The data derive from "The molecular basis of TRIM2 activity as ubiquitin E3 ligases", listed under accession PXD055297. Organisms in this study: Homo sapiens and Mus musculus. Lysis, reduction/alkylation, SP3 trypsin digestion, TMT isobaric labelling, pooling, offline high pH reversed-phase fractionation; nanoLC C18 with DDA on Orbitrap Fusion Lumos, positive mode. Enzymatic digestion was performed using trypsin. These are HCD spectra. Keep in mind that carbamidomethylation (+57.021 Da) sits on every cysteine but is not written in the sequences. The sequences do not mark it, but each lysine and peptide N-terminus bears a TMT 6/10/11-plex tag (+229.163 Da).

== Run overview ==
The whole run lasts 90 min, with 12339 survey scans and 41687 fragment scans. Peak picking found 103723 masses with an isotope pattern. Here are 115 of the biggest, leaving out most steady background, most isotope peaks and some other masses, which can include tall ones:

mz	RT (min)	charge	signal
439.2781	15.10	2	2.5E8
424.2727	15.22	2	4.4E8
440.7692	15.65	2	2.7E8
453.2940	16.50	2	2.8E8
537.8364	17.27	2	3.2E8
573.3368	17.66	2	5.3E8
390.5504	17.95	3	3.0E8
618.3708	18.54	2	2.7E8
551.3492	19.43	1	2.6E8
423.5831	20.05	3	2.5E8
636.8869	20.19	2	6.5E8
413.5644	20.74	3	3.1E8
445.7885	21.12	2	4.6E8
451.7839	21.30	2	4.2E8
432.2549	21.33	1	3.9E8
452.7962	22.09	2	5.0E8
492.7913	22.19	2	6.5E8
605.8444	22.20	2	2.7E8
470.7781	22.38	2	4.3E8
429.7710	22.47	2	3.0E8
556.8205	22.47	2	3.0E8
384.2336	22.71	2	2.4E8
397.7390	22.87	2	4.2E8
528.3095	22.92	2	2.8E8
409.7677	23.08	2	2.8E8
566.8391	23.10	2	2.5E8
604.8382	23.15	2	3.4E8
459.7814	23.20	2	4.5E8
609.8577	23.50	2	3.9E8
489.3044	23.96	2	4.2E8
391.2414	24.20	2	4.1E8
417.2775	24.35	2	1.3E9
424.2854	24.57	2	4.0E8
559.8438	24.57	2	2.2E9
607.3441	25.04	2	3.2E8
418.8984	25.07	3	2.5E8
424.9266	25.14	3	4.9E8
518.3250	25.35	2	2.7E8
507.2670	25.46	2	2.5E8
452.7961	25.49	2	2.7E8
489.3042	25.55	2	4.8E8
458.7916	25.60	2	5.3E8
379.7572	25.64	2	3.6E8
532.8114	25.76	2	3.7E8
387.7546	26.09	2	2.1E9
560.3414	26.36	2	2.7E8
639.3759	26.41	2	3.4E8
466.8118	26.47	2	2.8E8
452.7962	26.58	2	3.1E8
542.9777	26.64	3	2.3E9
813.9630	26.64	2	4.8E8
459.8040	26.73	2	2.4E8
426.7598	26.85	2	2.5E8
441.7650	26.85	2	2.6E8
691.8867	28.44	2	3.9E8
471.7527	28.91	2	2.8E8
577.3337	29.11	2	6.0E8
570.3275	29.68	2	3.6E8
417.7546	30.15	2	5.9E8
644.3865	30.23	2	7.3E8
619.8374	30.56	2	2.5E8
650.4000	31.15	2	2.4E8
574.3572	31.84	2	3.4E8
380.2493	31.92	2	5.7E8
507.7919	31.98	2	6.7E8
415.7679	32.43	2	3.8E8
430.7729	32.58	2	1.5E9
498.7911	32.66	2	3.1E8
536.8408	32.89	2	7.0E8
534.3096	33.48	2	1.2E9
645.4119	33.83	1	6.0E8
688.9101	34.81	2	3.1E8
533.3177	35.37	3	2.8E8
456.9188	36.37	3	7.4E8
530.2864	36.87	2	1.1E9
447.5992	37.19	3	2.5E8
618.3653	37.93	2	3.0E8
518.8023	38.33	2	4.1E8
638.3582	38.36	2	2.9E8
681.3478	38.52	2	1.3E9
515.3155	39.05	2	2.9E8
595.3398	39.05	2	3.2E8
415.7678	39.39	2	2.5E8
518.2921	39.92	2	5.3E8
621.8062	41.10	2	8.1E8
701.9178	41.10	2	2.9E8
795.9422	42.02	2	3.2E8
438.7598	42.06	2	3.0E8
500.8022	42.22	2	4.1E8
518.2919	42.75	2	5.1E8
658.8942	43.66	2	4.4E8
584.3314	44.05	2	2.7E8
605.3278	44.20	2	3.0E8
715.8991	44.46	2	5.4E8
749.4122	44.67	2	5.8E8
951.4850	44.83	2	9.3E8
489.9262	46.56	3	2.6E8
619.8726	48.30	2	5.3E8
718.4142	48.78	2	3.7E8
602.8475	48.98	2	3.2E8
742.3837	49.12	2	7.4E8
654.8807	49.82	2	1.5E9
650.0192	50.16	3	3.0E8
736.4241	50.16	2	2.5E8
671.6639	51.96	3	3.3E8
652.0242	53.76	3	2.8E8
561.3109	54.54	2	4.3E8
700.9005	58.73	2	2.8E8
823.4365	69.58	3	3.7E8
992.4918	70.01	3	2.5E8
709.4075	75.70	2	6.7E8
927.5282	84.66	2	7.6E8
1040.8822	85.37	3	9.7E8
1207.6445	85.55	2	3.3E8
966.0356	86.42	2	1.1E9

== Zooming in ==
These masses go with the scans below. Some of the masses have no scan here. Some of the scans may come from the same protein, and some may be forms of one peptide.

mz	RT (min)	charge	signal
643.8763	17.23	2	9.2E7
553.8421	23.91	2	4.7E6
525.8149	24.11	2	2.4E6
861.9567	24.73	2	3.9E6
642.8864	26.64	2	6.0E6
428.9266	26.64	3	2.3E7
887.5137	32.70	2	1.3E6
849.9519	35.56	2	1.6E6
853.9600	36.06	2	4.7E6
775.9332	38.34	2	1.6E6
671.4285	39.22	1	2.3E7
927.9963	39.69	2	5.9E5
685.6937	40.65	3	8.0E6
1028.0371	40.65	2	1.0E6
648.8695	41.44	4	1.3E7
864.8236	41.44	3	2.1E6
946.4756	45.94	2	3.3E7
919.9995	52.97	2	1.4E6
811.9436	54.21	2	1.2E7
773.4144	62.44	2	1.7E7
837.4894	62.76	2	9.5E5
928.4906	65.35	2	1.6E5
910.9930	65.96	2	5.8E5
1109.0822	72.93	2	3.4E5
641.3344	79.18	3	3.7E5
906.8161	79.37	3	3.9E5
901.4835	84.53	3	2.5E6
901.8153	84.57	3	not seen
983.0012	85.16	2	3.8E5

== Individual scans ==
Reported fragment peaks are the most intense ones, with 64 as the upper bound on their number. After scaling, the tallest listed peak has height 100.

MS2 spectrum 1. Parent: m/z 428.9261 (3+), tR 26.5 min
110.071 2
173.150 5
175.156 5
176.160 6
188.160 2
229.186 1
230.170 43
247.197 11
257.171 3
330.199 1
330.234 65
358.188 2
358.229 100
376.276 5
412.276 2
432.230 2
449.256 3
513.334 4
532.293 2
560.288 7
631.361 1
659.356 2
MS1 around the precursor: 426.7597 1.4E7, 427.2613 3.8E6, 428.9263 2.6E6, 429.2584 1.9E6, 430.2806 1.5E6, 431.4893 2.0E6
First choice: DSQVLHK
Reliability: 90%
Lower-ranked matches: none
Ions assigned:
immonium H: 110.071
whole tag: 230.170
y2 2+: 257.171
y1: 376.276
b2: 432.230
y2: 513.334
a3: 532.293
b3: 560.288
a4: 631.361
b4: 659.356

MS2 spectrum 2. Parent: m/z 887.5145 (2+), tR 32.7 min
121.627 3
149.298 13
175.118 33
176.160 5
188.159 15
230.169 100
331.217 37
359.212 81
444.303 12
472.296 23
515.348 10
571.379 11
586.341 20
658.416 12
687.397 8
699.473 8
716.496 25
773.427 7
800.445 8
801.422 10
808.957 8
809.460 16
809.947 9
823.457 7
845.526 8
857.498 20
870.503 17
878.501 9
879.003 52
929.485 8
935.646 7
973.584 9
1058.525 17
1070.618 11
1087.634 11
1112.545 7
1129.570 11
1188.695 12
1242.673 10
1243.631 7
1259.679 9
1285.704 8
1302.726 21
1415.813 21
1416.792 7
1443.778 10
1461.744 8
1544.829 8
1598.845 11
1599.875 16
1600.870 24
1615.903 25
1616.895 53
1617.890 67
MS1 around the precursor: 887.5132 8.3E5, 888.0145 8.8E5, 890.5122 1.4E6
First choice: EINTNQEALKR
Reliability: 99%
Lower-ranked matches: none
Ions assigned:
y1: 175.118
whole tag: 230.169
a1: 331.217
b1: 359.212
a2: 444.303
b2: 472.296
y2-NH3: 515.348
b3: 586.341
b4: 687.397
y4-NH3: 699.473
y4: 716.496
b10 2+: 800.445
b5: 801.422
y5: 845.526
parent-H2O 2+: 878.501
parent-NH3 2+: 879.003
b6: 929.485
y6: 973.584
b7: 1058.525
y7-NH3: 1070.618
y7: 1087.634
b8-NH3: 1112.545
b8: 1129.570
y8: 1188.695
b9: 1242.673
y9-NH3: 1285.704
y9: 1302.726
y10: 1415.813

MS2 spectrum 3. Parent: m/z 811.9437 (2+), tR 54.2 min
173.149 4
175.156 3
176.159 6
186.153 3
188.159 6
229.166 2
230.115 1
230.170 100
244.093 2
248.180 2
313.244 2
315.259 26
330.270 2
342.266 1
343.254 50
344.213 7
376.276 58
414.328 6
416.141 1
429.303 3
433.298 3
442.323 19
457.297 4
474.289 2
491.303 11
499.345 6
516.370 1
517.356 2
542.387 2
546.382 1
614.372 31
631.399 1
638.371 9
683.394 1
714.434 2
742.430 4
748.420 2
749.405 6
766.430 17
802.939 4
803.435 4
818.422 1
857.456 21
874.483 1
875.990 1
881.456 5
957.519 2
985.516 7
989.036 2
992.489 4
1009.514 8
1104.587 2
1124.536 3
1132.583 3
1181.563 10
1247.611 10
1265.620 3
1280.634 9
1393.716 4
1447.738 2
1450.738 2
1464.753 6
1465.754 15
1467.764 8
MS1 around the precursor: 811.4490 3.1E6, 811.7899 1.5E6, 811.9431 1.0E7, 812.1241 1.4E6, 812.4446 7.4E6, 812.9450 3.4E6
First choice: LVGDQDQFDK
Reliability: 99%
Lower-ranked matches: none
Ions assigned:
whole tag: 230.170
internal DQ: 244.093
a1: 315.259
b1: 343.254
y1: 376.276
a2: 414.328
internal GDQD: 416.141
b2: 442.323
y2: 491.303
b3: 499.345
b4: 614.372
y3: 638.371
a5: 714.434
b5: 742.430
y4-H2O: 748.420
y4-NH3: 749.405
y4: 766.430
parent-H2O 2+: 802.939
parent-NH3 2+: 803.435
b6: 857.456
y5: 881.456
a7: 957.519
b7: 985.516
y6-NH3: 992.489
y6: 1009.514
a8: 1104.587
y7: 1124.536
b8: 1132.583
y8: 1181.563
b9: 1247.611
y9: 1280.634

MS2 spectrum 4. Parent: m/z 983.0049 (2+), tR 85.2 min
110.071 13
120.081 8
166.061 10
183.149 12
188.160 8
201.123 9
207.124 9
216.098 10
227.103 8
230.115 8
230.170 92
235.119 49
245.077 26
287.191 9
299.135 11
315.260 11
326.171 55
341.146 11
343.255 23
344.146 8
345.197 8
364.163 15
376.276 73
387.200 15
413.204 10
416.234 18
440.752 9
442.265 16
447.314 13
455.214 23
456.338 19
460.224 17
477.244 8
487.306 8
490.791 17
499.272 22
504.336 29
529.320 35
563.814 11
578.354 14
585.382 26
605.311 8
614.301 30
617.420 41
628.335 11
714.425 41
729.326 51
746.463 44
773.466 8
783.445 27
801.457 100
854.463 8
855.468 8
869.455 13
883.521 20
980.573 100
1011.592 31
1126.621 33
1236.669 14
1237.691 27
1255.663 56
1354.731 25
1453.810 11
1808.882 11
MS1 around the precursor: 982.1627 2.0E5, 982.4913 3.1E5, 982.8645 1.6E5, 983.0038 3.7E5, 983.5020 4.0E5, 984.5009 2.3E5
First choice: GPDDDPATLFEMAK
Reliability: 99%
Lower-ranked matches: none
Ions assigned:
immonium F: 120.081
whole tag: 230.170
b1: 287.191
y1: 376.276
y2: 447.314
b3: 499.272
y3: 578.354
b4: 614.301
b5: 729.326
y5: 854.463
y5 M+1: 855.468

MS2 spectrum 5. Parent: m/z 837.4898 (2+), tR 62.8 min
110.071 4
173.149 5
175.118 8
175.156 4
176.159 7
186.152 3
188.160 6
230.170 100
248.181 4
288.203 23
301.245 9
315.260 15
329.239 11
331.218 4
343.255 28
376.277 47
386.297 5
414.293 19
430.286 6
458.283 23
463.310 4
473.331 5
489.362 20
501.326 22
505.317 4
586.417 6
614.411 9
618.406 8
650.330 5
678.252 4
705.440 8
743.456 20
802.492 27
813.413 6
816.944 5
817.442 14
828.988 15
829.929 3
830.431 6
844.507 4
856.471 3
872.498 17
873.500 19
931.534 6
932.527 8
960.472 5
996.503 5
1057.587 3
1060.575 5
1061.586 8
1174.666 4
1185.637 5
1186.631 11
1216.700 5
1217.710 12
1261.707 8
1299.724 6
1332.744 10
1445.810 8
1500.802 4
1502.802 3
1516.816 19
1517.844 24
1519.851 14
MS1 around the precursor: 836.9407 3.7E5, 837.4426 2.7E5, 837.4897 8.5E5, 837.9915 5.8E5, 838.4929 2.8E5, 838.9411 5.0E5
First choice: LASIEEPSEIK
Reliability: 99%
Lower-ranked matches: none
Ions assigned:
whole tag: 230.170
a1: 315.260
b1: 343.255
y1: 376.277
a2: 386.297
b2: 414.293
a3: 473.331
y2: 489.362
b3: 501.326
a4: 586.417
b4: 614.411
y3: 618.406
y4: 705.440
b5: 743.456
y5: 802.492
parent-NH3 2+: 828.988
a6: 844.507
b6: 872.498
y6: 931.534
y7: 1060.575
b9: 1185.637

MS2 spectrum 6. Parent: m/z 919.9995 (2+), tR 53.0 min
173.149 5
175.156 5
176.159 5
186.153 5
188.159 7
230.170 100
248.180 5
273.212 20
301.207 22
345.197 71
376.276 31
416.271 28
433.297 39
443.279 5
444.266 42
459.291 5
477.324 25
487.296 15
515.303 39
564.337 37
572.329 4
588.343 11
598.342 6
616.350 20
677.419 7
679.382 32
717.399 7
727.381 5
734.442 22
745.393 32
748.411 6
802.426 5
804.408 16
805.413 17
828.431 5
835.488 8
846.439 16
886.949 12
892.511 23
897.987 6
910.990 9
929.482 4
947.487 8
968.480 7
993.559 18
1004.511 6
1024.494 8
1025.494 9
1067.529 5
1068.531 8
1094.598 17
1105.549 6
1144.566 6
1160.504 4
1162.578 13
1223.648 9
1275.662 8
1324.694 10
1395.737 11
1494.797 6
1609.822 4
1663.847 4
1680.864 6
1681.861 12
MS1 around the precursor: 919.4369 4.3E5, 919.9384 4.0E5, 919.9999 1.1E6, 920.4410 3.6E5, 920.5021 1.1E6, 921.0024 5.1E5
First choice: DVATETTGTGIMGK
Reliability: 99%
Lower-ranked matches: none
Ions assigned:
whole tag: 230.170
b1: 345.197
y1: 376.276
a2: 416.271
y2: 433.297
b2: 444.266
b3: 515.303
y3: 564.337
b4-H2O: 598.342
b4: 616.350
y4: 677.419
a5: 717.399
b5-H2O: 727.381
y5: 734.442
b5: 745.393
b6-H2O: 828.431
y6: 835.488
b6: 846.439
y7: 892.511
parent-H2O 2+: 910.990
b7-H2O: 929.482
b7: 947.487
y8: 993.559
b8: 1004.511
y9: 1094.598
b9: 1105.549
b10-H2O: 1144.566
b10: 1162.578
y10: 1223.648
b11: 1275.662
y11: 1324.694
y12: 1395.737
y13: 1494.797

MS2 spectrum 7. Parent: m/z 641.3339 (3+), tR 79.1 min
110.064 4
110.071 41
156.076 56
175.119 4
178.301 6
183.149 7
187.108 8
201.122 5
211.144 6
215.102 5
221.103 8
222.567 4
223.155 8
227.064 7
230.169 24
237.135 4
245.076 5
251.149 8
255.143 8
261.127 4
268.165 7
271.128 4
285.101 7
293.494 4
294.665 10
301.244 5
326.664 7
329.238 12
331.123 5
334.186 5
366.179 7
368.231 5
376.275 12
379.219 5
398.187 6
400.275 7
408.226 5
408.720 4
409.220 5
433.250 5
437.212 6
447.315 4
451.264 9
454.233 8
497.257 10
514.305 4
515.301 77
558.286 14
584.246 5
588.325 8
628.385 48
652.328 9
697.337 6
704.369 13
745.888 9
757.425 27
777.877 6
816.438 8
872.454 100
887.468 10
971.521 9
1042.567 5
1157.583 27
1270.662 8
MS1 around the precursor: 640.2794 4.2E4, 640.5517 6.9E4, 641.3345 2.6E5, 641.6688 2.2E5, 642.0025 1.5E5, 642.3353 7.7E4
First choice: VADLEDVADIHM[+15.9949]LVH
Reliability: 99%
Lower-ranked matches: none
Ions assigned:
immonium H: 110.071
y1: 156.076
internal DV-CO: 187.108
internal DV: 215.102
internal IH-CO: 223.155
internal ED-H2O: 227.064
whole tag: 230.169
y2-H2O: 237.135
internal ED: 245.076
internal IH: 251.149
y2: 255.143
internal M[+15.9949]L: 261.127
internal HM[+15.9949]: 285.101
y5-CH4SO 2+: 294.665
a1: 301.244
y5 2+: 326.664
b1: 329.238
internal DIH: 366.179
y3: 368.231
internal IHM[+15.9949]: 398.187
b2: 400.275
internal ADIH: 437.212
y4-CH4SO: 451.264
b3: 515.301
y5-CH4SO: 588.325
b4: 628.385
y5: 652.328
b11 2+: 704.369
b5: 757.425
b12 2+: 777.877
y7-CH4SO: 816.438
b6: 872.454
y8-CH4SO: 887.468
b7: 971.521
b8: 1042.567
b9: 1157.583
b10: 1270.662

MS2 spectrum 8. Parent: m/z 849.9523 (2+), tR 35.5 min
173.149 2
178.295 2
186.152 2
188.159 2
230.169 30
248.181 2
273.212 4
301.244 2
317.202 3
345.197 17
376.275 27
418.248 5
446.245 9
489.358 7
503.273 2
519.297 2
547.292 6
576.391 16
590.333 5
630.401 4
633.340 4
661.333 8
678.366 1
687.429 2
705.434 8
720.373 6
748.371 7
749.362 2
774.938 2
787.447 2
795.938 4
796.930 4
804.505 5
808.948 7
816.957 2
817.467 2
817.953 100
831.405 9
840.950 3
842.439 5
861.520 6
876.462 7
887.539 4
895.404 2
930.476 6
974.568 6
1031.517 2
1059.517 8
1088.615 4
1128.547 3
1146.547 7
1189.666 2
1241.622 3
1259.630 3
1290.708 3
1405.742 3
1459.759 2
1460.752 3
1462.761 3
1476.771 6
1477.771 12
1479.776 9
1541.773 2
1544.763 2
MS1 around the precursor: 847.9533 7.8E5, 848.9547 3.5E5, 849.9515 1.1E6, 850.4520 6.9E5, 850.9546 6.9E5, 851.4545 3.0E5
First choice: DTTNSM[+15.9949]VESIK
Reliability: 99%
Lower-ranked matches: none
Ions assigned:
whole tag: 230.169
a1: 317.202
b1: 345.197
y1: 376.275
a2: 418.248
b2: 446.245
y2: 489.358
a3: 519.297
b3: 547.292
y3: 576.391
a4: 633.340
b4: 661.333
y4-H2O: 687.429
y4: 705.434
a5: 720.373
b5: 748.371
y5: 804.505
parent-CH4SO 2+: 817.953
b6-CH4SO: 831.405
parent-H2O 2+: 840.950
y6-CH4SO: 887.539
b6: 895.404
b7-CH4SO: 930.476
y7-CH4SO: 974.568
b8-CH4SO: 1059.517
y8-CH4SO: 1088.615
b9-CH4SO: 1146.547
y9-CH4SO: 1189.666
b10-CH4SO: 1259.630
y10-CH4SO: 1290.708

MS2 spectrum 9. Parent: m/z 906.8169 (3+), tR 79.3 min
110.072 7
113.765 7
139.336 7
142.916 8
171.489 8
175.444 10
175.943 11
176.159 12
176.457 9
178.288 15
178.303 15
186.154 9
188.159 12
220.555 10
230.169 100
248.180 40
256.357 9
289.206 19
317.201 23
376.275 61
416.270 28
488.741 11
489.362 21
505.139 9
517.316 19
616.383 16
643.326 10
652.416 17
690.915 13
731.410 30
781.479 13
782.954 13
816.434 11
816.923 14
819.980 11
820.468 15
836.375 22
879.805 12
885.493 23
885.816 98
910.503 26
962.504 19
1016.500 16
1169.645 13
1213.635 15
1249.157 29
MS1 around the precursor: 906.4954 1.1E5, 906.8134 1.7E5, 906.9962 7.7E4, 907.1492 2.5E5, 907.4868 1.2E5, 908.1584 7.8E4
First choice: SVTVDSM[+15.9949]DEEKIEEYLK
Reliability: 99%
Lower-ranked matches: none
Ions assigned:
whole tag: 230.169
a1: 289.206
b1: 317.201
y1: 376.275
b2: 416.270
y2: 489.362
b3: 517.316
b4: 616.383
y3: 652.416
b5: 731.410
y4: 781.479
y9 2+: 819.980
y5: 910.503
b8-CH4SO: 1016.500

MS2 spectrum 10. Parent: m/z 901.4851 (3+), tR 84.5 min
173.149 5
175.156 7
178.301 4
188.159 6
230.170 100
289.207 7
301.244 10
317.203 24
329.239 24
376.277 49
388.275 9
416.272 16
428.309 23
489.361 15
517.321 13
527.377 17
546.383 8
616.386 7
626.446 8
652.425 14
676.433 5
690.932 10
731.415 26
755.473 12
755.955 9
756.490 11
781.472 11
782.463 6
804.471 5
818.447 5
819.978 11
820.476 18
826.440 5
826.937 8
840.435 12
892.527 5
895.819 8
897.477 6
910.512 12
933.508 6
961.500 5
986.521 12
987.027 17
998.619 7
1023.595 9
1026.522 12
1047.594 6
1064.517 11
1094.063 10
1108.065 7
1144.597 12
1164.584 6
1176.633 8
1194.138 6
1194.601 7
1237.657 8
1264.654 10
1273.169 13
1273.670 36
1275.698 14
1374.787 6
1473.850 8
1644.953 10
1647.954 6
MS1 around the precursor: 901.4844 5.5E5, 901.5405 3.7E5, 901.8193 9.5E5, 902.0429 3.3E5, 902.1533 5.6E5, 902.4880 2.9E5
Relative to scan 9, this peptide measures about 16.00 Da lighter. The peaks in common include scan 9's b4, b5, y1, y2, y3, y4, y5 and y9 2+.
First choice: SVTVDSMDEEKIEEYLK
Reliability: 99%
Lower-ranked matches: none
Ions assigned:
whole tag: 230.170
a1: 289.207
b1: 317.203
y1: 376.277
a2: 388.275
b2: 416.272
y2: 489.361
b3: 517.321
b4: 616.386
y3: 652.425
y7 2+: 690.932
b5: 731.415
y4: 781.472
b6: 818.447
y9 2+: 819.978
y9 2+ M+1: 820.476
b11 2+: 840.435
parent-NH3 3+: 895.819
y5: 910.512
b13 2+: 961.500
y12 2+: 986.521
y12 2+ M+1: 987.027
y6: 1023.595
b8: 1064.517

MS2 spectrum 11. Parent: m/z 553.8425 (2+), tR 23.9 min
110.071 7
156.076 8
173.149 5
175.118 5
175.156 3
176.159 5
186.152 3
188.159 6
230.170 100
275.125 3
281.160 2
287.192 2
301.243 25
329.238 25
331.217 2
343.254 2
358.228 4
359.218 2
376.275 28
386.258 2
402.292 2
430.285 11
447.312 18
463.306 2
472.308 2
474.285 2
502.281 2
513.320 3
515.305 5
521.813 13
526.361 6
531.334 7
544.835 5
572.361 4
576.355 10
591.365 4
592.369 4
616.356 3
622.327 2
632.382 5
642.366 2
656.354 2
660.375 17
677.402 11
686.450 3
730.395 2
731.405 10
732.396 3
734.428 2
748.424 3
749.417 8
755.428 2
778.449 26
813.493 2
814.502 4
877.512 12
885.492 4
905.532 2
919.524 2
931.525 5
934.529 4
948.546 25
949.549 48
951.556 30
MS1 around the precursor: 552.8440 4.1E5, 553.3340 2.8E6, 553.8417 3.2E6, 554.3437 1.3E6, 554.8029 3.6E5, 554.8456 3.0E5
First choice: no reliable match

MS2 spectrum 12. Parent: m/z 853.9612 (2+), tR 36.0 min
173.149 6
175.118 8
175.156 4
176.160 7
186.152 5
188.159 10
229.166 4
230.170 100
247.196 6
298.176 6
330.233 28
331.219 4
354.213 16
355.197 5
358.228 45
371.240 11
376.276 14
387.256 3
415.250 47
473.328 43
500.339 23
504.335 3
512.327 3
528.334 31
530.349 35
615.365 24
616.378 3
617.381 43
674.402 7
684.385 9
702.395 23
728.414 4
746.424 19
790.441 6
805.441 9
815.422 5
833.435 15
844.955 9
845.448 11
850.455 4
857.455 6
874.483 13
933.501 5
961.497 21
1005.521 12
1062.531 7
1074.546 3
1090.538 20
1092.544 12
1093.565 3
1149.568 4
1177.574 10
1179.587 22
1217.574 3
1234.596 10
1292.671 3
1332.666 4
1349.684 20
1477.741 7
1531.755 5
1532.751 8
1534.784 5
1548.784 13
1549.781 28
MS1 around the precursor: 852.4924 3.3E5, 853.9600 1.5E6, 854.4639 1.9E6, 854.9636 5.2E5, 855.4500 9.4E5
First choice: QGISSMQESGPK
Reliability: 99%
Lower-ranked matches: none
Ions assigned:
whole tag: 230.170
a1: 330.233
b1: 358.228
y1: 376.276
a2: 387.256
b2: 415.250
y2: 473.328
a3: 500.339
b3: 528.334
y3: 530.349
b4: 615.365
y4: 617.381
a5: 674.402
b5-H2O: 684.385
b5: 702.395
y5-H2O: 728.414
y5: 746.424
a6: 805.441
b6-H2O: 815.422
b6: 833.435
parent-H2O 2+: 844.955
parent-NH3 2+: 845.448
y6-NH3: 857.455
y6: 874.483
a7: 933.501
b7: 961.497
y7: 1005.521
y8-H2O: 1074.546
b8: 1090.538
y8: 1092.544
b9: 1177.574
y9: 1179.587
b10-NH3: 1217.574
b10: 1234.596
y10: 1292.671
y11-NH3: 1332.666
y11: 1349.684

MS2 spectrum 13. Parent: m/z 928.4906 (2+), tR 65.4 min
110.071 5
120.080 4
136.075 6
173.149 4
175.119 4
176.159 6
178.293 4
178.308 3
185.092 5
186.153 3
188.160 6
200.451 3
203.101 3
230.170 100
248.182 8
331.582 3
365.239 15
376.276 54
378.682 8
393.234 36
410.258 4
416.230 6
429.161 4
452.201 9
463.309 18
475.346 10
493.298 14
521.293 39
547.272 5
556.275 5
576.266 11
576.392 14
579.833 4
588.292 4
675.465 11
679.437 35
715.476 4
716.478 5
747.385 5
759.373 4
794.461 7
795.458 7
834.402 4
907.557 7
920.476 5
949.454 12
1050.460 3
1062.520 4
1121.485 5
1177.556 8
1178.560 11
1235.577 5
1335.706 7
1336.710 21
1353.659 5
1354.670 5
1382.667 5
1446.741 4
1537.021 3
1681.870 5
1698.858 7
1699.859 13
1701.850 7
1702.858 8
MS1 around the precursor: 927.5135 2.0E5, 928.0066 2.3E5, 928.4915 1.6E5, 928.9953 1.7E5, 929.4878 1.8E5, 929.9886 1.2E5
First choice: YQPESDIDGFVK
Reliability: 99%
Lower-ranked matches: none
Ions assigned:
immonium F: 120.080
immonium Y: 136.075
whole tag: 230.170
a1: 365.239
y1: 376.276
b1: 393.234
internal PESD: 429.161
y2: 475.346
a2: 493.298
b2: 521.293
y4: 679.437
b4: 747.385
y5: 794.461
y6: 907.557
b6: 949.454
b7: 1062.520
b8: 1177.556
b8 M+1: 1178.560
y10: 1335.706
y11-NH3: 1446.741

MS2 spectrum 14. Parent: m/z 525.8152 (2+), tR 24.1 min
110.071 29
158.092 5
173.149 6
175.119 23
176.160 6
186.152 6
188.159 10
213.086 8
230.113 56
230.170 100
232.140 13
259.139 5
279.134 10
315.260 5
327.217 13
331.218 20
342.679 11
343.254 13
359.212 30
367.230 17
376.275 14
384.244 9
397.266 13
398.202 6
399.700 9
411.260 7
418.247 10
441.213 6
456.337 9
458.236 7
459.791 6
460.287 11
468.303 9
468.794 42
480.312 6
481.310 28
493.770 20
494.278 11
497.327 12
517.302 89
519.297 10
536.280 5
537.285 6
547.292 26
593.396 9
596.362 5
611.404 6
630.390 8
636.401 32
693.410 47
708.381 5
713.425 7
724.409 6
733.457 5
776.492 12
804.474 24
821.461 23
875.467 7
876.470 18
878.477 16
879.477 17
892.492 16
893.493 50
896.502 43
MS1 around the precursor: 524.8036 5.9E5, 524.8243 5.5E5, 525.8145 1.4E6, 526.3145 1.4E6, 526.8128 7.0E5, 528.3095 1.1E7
First choice: LIHPEGR
Reliability: 95%
Lower-ranked matches: none
Ions assigned:
immonium H: 110.071
y1-NH3: 158.092
y1: 175.119
whole tag: 230.170
y2: 232.140
a1: 315.260
b1: 343.254
y4-NH3: 441.213
b2: 456.337
y4: 458.236
parent-NH3 2+: 517.302
b3: 593.396
y6: 708.381

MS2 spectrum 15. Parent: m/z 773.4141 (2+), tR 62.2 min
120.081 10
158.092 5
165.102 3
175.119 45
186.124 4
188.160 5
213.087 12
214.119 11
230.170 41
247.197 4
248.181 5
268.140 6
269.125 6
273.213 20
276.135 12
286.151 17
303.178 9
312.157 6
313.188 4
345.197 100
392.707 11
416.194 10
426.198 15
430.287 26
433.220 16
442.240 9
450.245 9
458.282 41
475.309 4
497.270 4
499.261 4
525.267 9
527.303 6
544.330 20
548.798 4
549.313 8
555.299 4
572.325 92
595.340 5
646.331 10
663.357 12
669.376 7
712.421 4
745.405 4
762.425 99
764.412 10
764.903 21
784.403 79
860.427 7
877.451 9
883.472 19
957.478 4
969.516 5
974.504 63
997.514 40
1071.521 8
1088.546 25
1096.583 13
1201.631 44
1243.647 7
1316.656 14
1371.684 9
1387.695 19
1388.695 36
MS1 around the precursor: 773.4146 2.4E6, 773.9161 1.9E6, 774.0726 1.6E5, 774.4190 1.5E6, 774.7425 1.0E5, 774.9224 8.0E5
First choice: DLNPDVNVFQR
Reliability: 99%
Lower-ranked matches: none
Ions assigned:
immonium F: 120.081
y1-NH3: 158.092
y1: 175.119
internal VN-CO: 186.124
internal PD: 213.087
internal VN: 214.119
whole tag: 230.170
internal FQ: 276.135
y2-NH3: 286.151
y2: 303.178
internal PDV: 312.157
internal VNV: 313.188
b1: 345.197
internal NPDV: 426.198
a2: 430.287
y3-NH3: 433.220
y3: 450.245
b2: 458.282
internal PDVNV: 525.267
a3: 544.330
y4: 549.313
b3-NH3: 555.299
b3: 572.325
y5-NH3: 646.331
y5: 663.357
b4: 669.376
y6-NH3: 745.405
y6: 762.425
parent-H2O 2+: 764.412
parent-NH3 2+: 764.903
b5: 784.403
y7-NH3: 860.427
y7: 877.451
b6: 883.472
y8-NH3: 957.478
a7: 969.516
y8: 974.504
b7: 997.514
y9-NH3: 1071.521
y9: 1088.546
b8: 1096.583
y10: 1201.631
b9: 1243.647

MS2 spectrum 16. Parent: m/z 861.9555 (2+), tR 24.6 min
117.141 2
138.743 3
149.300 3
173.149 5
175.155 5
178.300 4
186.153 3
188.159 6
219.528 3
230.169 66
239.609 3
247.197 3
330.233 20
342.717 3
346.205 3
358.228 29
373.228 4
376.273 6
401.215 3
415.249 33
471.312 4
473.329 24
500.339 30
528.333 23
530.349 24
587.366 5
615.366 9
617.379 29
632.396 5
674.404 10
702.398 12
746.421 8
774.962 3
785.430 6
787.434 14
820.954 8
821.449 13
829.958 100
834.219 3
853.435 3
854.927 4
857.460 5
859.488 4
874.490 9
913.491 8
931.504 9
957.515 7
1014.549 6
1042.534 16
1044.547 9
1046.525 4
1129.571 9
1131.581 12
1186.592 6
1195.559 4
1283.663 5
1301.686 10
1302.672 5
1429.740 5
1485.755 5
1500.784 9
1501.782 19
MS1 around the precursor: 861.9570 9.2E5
Against scan 12, the neutral mass is about 15.99 Da heavier. Recurring here: that scan's b4, b5, y1, y2, y3, y4, y5 and y6.
First choice: QGISSM[+15.9949]QESGPK
Reliability: 99%
Lower-ranked matches: none
Ions assigned:
whole tag: 230.169
a1: 330.233
b1: 358.228
y1: 376.273
b2: 415.249
y2: 473.329
a3: 500.339
b3: 528.333
y3: 530.349
a4: 587.366
b4: 615.366
y4: 617.379
a5: 674.404
b5: 702.398
y5: 746.421
b6-CH4SO: 785.430
parent-CH4SO 2+: 829.958
parent-NH3 2+: 853.435
y6-NH3: 857.460
y6: 874.490
b7-CH4SO: 913.491
y7-CH4SO: 957.515
b8-CH4SO: 1042.534
y8-CH4SO: 1044.547
b9-CH4SO: 1129.571
y9-CH4SO: 1131.581
b10-CH4SO: 1186.592
y11-CH4SO: 1301.686

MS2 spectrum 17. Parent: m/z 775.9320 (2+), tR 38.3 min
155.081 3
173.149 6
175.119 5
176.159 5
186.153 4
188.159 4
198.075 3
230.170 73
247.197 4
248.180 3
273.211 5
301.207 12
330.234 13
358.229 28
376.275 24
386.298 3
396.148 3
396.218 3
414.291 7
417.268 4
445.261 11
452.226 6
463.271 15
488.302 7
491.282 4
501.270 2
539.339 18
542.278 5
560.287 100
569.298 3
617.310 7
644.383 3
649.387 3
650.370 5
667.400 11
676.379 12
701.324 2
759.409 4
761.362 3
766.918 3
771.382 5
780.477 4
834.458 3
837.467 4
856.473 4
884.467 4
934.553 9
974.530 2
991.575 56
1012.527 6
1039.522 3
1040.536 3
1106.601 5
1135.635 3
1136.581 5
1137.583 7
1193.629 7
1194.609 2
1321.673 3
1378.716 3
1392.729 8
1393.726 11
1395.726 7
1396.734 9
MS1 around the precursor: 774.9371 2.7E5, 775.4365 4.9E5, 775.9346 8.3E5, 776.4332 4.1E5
First choice: ESNGPGLQYK
Reliability: 99%
Lower-ranked matches: none
Ions assigned:
internal GP: 155.081
whole tag: 230.170
y1: 376.275
y2: 539.339
b3-H2O: 542.278
b3: 560.287
b4: 617.310
y3-H2O: 649.387
y3-NH3: 650.370
y3: 667.400
b6: 771.382
y4: 780.477
a7: 856.473
b7: 884.467
y6: 934.553
y7: 991.575
b8: 1012.527

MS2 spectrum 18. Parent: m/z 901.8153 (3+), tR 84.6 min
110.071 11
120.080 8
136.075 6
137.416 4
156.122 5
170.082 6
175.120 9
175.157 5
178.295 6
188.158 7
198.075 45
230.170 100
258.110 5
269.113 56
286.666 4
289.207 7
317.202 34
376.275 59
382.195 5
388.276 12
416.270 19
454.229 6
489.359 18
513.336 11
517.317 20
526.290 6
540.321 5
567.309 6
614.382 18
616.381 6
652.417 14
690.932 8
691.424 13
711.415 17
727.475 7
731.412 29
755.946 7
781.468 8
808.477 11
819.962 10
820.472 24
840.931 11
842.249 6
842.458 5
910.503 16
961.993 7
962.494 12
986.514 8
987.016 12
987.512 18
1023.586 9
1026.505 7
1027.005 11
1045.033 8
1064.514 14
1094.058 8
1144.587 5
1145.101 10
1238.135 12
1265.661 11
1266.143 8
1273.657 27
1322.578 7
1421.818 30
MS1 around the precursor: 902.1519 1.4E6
First choice: SVTVDSMDEEKIEEYLK picked at isotope +1
Reliability: 99%
Lower-ranked matches: none
Ions assigned:
immonium Y: 136.075
whole tag: 230.170
a1: 289.207
b1: 317.202
y1: 376.275
a2: 388.276
b2: 416.270
y2: 489.359
b3: 517.317
b4: 616.381
y3: 652.417
y7 2+: 690.932
b5: 731.412
y4: 781.468
y9 2+: 819.962
y5: 910.503
y12 2+: 986.514
y12 2+ M+1: 987.016
y12 2+ M+2: 987.512
y6: 1023.586
b8: 1064.514
b10: 1322.578

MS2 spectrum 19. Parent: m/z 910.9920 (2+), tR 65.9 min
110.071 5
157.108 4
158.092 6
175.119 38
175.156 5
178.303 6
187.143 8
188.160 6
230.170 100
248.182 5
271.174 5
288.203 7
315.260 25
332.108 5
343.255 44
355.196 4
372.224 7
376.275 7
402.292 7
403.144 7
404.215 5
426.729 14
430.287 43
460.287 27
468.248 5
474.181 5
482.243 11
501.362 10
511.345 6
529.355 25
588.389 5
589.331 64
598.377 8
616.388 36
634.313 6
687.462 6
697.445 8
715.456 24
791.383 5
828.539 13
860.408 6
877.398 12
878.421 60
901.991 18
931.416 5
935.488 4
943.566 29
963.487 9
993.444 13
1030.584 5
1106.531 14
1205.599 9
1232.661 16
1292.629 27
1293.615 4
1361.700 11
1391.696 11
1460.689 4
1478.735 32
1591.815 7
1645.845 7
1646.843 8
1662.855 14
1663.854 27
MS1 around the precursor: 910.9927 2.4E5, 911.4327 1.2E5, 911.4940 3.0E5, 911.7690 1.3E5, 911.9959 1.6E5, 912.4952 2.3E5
First choice: LSVSVIDSSDEATIR
Reliability: 99%
Lower-ranked matches: none
Ions assigned:
y1-H2O: 157.108
y1-NH3: 158.092
y1: 175.119
whole tag: 230.170
y2-NH3: 271.174
y2: 288.203
a1: 315.260
internal SDE: 332.108
b1: 343.255
y3-NH3: 372.224
a2: 402.292
internal SDEA: 403.144
b2: 430.287
y4: 460.287
a3: 501.362
b3-H2O: 511.345
b3: 529.355
a4: 588.389
y5: 589.331
b4-H2O: 598.377
b4: 616.388
a5: 687.462
b5-H2O: 697.445
b5: 715.456
y7: 791.383
b6: 828.539
y8-H2O: 860.408
y8: 878.421
parent-H2O 2+: 901.991
b7: 943.566
y9: 993.444
y10: 1106.531
y11: 1205.599
b10: 1232.661
y12: 1292.629
b11: 1361.700
y13: 1391.696
y14: 1478.735

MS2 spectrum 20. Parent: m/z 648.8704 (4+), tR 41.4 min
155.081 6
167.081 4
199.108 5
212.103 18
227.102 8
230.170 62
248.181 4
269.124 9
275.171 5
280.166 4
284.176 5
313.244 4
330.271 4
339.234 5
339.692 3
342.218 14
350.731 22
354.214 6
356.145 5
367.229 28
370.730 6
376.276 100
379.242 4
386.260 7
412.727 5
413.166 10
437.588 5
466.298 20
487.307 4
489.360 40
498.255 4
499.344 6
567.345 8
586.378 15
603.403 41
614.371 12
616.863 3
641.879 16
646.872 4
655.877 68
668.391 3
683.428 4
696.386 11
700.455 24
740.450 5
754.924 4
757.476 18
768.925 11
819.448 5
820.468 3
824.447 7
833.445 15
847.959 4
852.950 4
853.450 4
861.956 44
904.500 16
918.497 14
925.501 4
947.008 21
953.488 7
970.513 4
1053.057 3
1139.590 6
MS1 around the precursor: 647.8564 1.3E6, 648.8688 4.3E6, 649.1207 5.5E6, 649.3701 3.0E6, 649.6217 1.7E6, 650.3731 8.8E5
First choice: HVTEQEKPEEGLGPNIK
Reliability: 99%
Lower-ranked matches: none
Ions assigned:
internal GP: 155.081
internal PE-CO: 199.108
internal PN: 212.103
internal PE: 227.102
whole tag: 230.170
internal GPN: 269.124
b3-H2O 2+: 275.171
b3 2+: 284.176
a1: 339.234
b4-H2O 2+: 339.692
y4-NH3 2+: 342.218
y4 2+: 350.731
internal PEE: 356.145
b1: 367.229
y5-NH3 2+: 370.730
y1: 376.276
y5 2+: 379.242
b5 2+: 412.727
internal PEEG: 413.166
b7 3+: 437.588
b2: 466.298
internal EK: 487.307
y2: 489.360
b3: 567.345
y3-NH3: 586.378
y3: 603.403
b7-H2O 2+: 646.872
b7 2+: 655.877
a4: 668.391
y4-NH3: 683.428
b4: 696.386
y4: 700.455
y5-NH3: 740.450
y5: 757.476
b9 2+: 768.925
b5: 824.447
b10 2+: 833.445
b11-H2O 2+: 852.950
b11-NH3 2+: 853.450
b11 2+: 861.956
b12 2+: 918.497
b13 2+: 947.008
b6: 953.488

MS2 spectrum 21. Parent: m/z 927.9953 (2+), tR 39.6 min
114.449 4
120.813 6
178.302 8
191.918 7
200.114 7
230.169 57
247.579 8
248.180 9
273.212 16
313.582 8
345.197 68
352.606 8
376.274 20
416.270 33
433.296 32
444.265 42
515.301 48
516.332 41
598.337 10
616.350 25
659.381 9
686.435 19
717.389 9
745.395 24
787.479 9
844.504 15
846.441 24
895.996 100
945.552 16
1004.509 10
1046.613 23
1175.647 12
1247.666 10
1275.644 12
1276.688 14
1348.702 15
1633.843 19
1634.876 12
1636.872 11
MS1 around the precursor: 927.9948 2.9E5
Against scan 6, the neutral mass is about 15.99 Da heavier. Shared peaks include that scan's b2, b3, b4, b5, b6, b8, y1 and y2.
First choice: DVATETTGTGIM[+15.9949]GK
Reliability: 99%
Lower-ranked matches: none
Ions assigned:
whole tag: 230.169
b1: 345.197
y1: 376.274
a2: 416.270
y2: 433.296
b2: 444.265
b3: 515.301
y3-CH4SO: 516.332
b4-H2O: 598.337
b4: 616.350
y5-CH4SO: 686.435
b5: 745.395
y7-CH4SO: 844.504
b6: 846.441
parent-CH4SO 2+: 895.996
y8-CH4SO: 945.552
b8: 1004.509
y10-CH4SO: 1175.647
y11-CH4SO: 1276.688

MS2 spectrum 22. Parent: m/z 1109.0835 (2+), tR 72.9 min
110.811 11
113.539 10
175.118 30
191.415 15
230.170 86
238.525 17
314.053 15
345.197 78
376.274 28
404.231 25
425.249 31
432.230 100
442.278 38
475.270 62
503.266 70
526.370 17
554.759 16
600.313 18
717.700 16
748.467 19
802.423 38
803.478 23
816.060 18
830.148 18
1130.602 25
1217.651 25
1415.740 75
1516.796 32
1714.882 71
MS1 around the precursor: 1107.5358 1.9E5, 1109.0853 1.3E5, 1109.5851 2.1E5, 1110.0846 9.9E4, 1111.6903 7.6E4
First choice: DSAPTTPTSPTEFLTPGLR
Reliability: 99%
Lower-ranked matches: none
Ions assigned:
y1: 175.118
whole tag: 230.170
b1: 345.197
a2: 404.231
y4-NH3: 425.249
b2: 432.230
y4: 442.278
a3: 475.270
b3: 503.266
b4: 600.313
b6: 802.423
y7: 803.478
y10: 1130.602
y11: 1217.651
y13: 1415.740
y14: 1516.796
y16: 1714.882

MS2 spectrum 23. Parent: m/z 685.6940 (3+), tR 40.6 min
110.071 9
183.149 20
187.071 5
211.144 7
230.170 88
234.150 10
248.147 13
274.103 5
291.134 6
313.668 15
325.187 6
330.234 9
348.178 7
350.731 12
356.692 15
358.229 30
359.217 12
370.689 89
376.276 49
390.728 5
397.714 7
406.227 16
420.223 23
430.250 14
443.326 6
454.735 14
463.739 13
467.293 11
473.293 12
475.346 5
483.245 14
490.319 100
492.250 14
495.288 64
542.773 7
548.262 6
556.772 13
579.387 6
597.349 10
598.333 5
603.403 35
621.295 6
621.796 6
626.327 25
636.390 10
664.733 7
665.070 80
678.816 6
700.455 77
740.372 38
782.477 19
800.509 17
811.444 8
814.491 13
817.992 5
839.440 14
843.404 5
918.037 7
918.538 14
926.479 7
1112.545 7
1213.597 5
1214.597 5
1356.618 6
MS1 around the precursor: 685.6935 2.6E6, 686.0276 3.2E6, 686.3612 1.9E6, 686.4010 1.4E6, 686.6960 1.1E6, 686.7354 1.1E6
First choice: QHMNVSGEENPLNK
Reliability: 99%
Lower-ranked matches: none
Ions assigned:
immonium H: 110.071
internal PL-CO: 183.149
internal GE: 187.071
internal PL: 211.144
whole tag: 230.170
b2 2+: 248.147
internal SGE: 274.103
b3 2+: 313.668
internal NPL: 325.187
a1: 330.234
y4 2+: 350.731
b1: 358.229
b4 2+: 370.689
y1: 376.276
b5 2+: 420.223
b6-H2O 2+: 454.735
b6 2+: 463.739
a2: 467.293
y2-NH3: 473.293
b7-H2O 2+: 483.245
y2: 490.319
b7 2+: 492.250
b2: 495.288
b8-NH3 2+: 548.262
b8 2+: 556.772
a3: 598.333
y3: 603.403
b9 2+: 621.295
b9 2+ M+1: 621.796
b3: 626.327
y4: 700.455
b4: 740.372
a5: 811.444
y5: 814.491
b5: 839.440
b6: 926.479
b8: 1112.545

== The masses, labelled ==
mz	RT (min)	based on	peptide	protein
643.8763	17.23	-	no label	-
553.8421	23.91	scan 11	no label	-
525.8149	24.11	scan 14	LIHPEGR	Sacs
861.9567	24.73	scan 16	QGISSM[+15.9949]QESGPK	Gtf2e2
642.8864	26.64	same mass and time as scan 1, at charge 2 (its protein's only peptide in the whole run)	DSQVLHK	Rrp1 (rests on one peptide)
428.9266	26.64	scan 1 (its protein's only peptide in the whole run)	DSQVLHK	Rrp1 (rests on one peptide)
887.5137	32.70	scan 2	EINTNQEALKR	Atp6v0a1
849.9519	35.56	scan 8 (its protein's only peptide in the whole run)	DTTNSM[+15.9949]VESIK	Osbpl9 (rests on one peptide)
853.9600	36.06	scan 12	QGISSMQESGPK	Gtf2e2
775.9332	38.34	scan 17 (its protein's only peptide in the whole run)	ESNGPGLQYK	NRCAM (rests on one peptide)
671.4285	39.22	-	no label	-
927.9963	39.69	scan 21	DVATETTGTGIM[+15.9949]GK	Ocrl
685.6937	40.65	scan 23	QHMNVSGEENPLNK	Rnpep
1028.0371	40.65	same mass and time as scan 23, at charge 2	QHMNVSGEENPLNK	Rnpep
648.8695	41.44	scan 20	HVTEQEKPEEGLGPNIK	Stt3b
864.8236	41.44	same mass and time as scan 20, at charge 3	HVTEQEKPEEGLGPNIK	Stt3b
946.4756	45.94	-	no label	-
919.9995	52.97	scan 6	DVATETTGTGIMGK	Ocrl
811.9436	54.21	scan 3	LVGDQDQFDK	Rnpep
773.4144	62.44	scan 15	DLNPDVNVFQR	Atp6v0a1
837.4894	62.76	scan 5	LASIEEPSEIK	Sacs
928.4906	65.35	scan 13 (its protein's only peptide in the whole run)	YQPESDIDGFVK	Slc7a14 (rests on one peptide)
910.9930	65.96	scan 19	LSVSVIDSSDEATIR	Sacs
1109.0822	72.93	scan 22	DSAPTTPTSPTEFLTPGLR	Sacs
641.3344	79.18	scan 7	VADLEDVADIHM[+15.9949]LVH	Bltp3a
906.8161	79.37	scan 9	SVTVDSM[+15.9949]DEEKIEEYLK	Gtf2e2
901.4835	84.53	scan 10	SVTVDSMDEEKIEEYLK	Gtf2e2
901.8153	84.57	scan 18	SVTVDSMDEEKIEEYLK picked at isotope +1	Gtf2e2
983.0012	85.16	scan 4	GPDDDPATLFEMAK	Sacs

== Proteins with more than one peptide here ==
- Scans 2 and 15: 2 peptides of V-type proton ATPase 116 kDa subunit a 1 (Atp6v0a1, Q9Z1G4). These scans cover residues 39-49 and 110-120 of its 839 residues.
- Scans 3 and 23: 2 peptides of Aminopeptidase B (Rnpep, Q8VCT3). These scans cover residues 381-394 and 427-436 of its 650 residues.
- Scans 4, 5, 14, 19 and 22: 5 peptides of Sacsin (Sacs, Q9JLC8). These scans cover residues 964-978, 1786-1799, 2115-2121, 3506-3516 and 4258-4276 of its 4582 residues.
- Scans 9, 10, 12, 16 and 18: 2 peptides of General transcription factor IIE subunit 2 (Gtf2e2, Q9D902). These scans cover residues 223-239 and 241-252 of its 292 residues.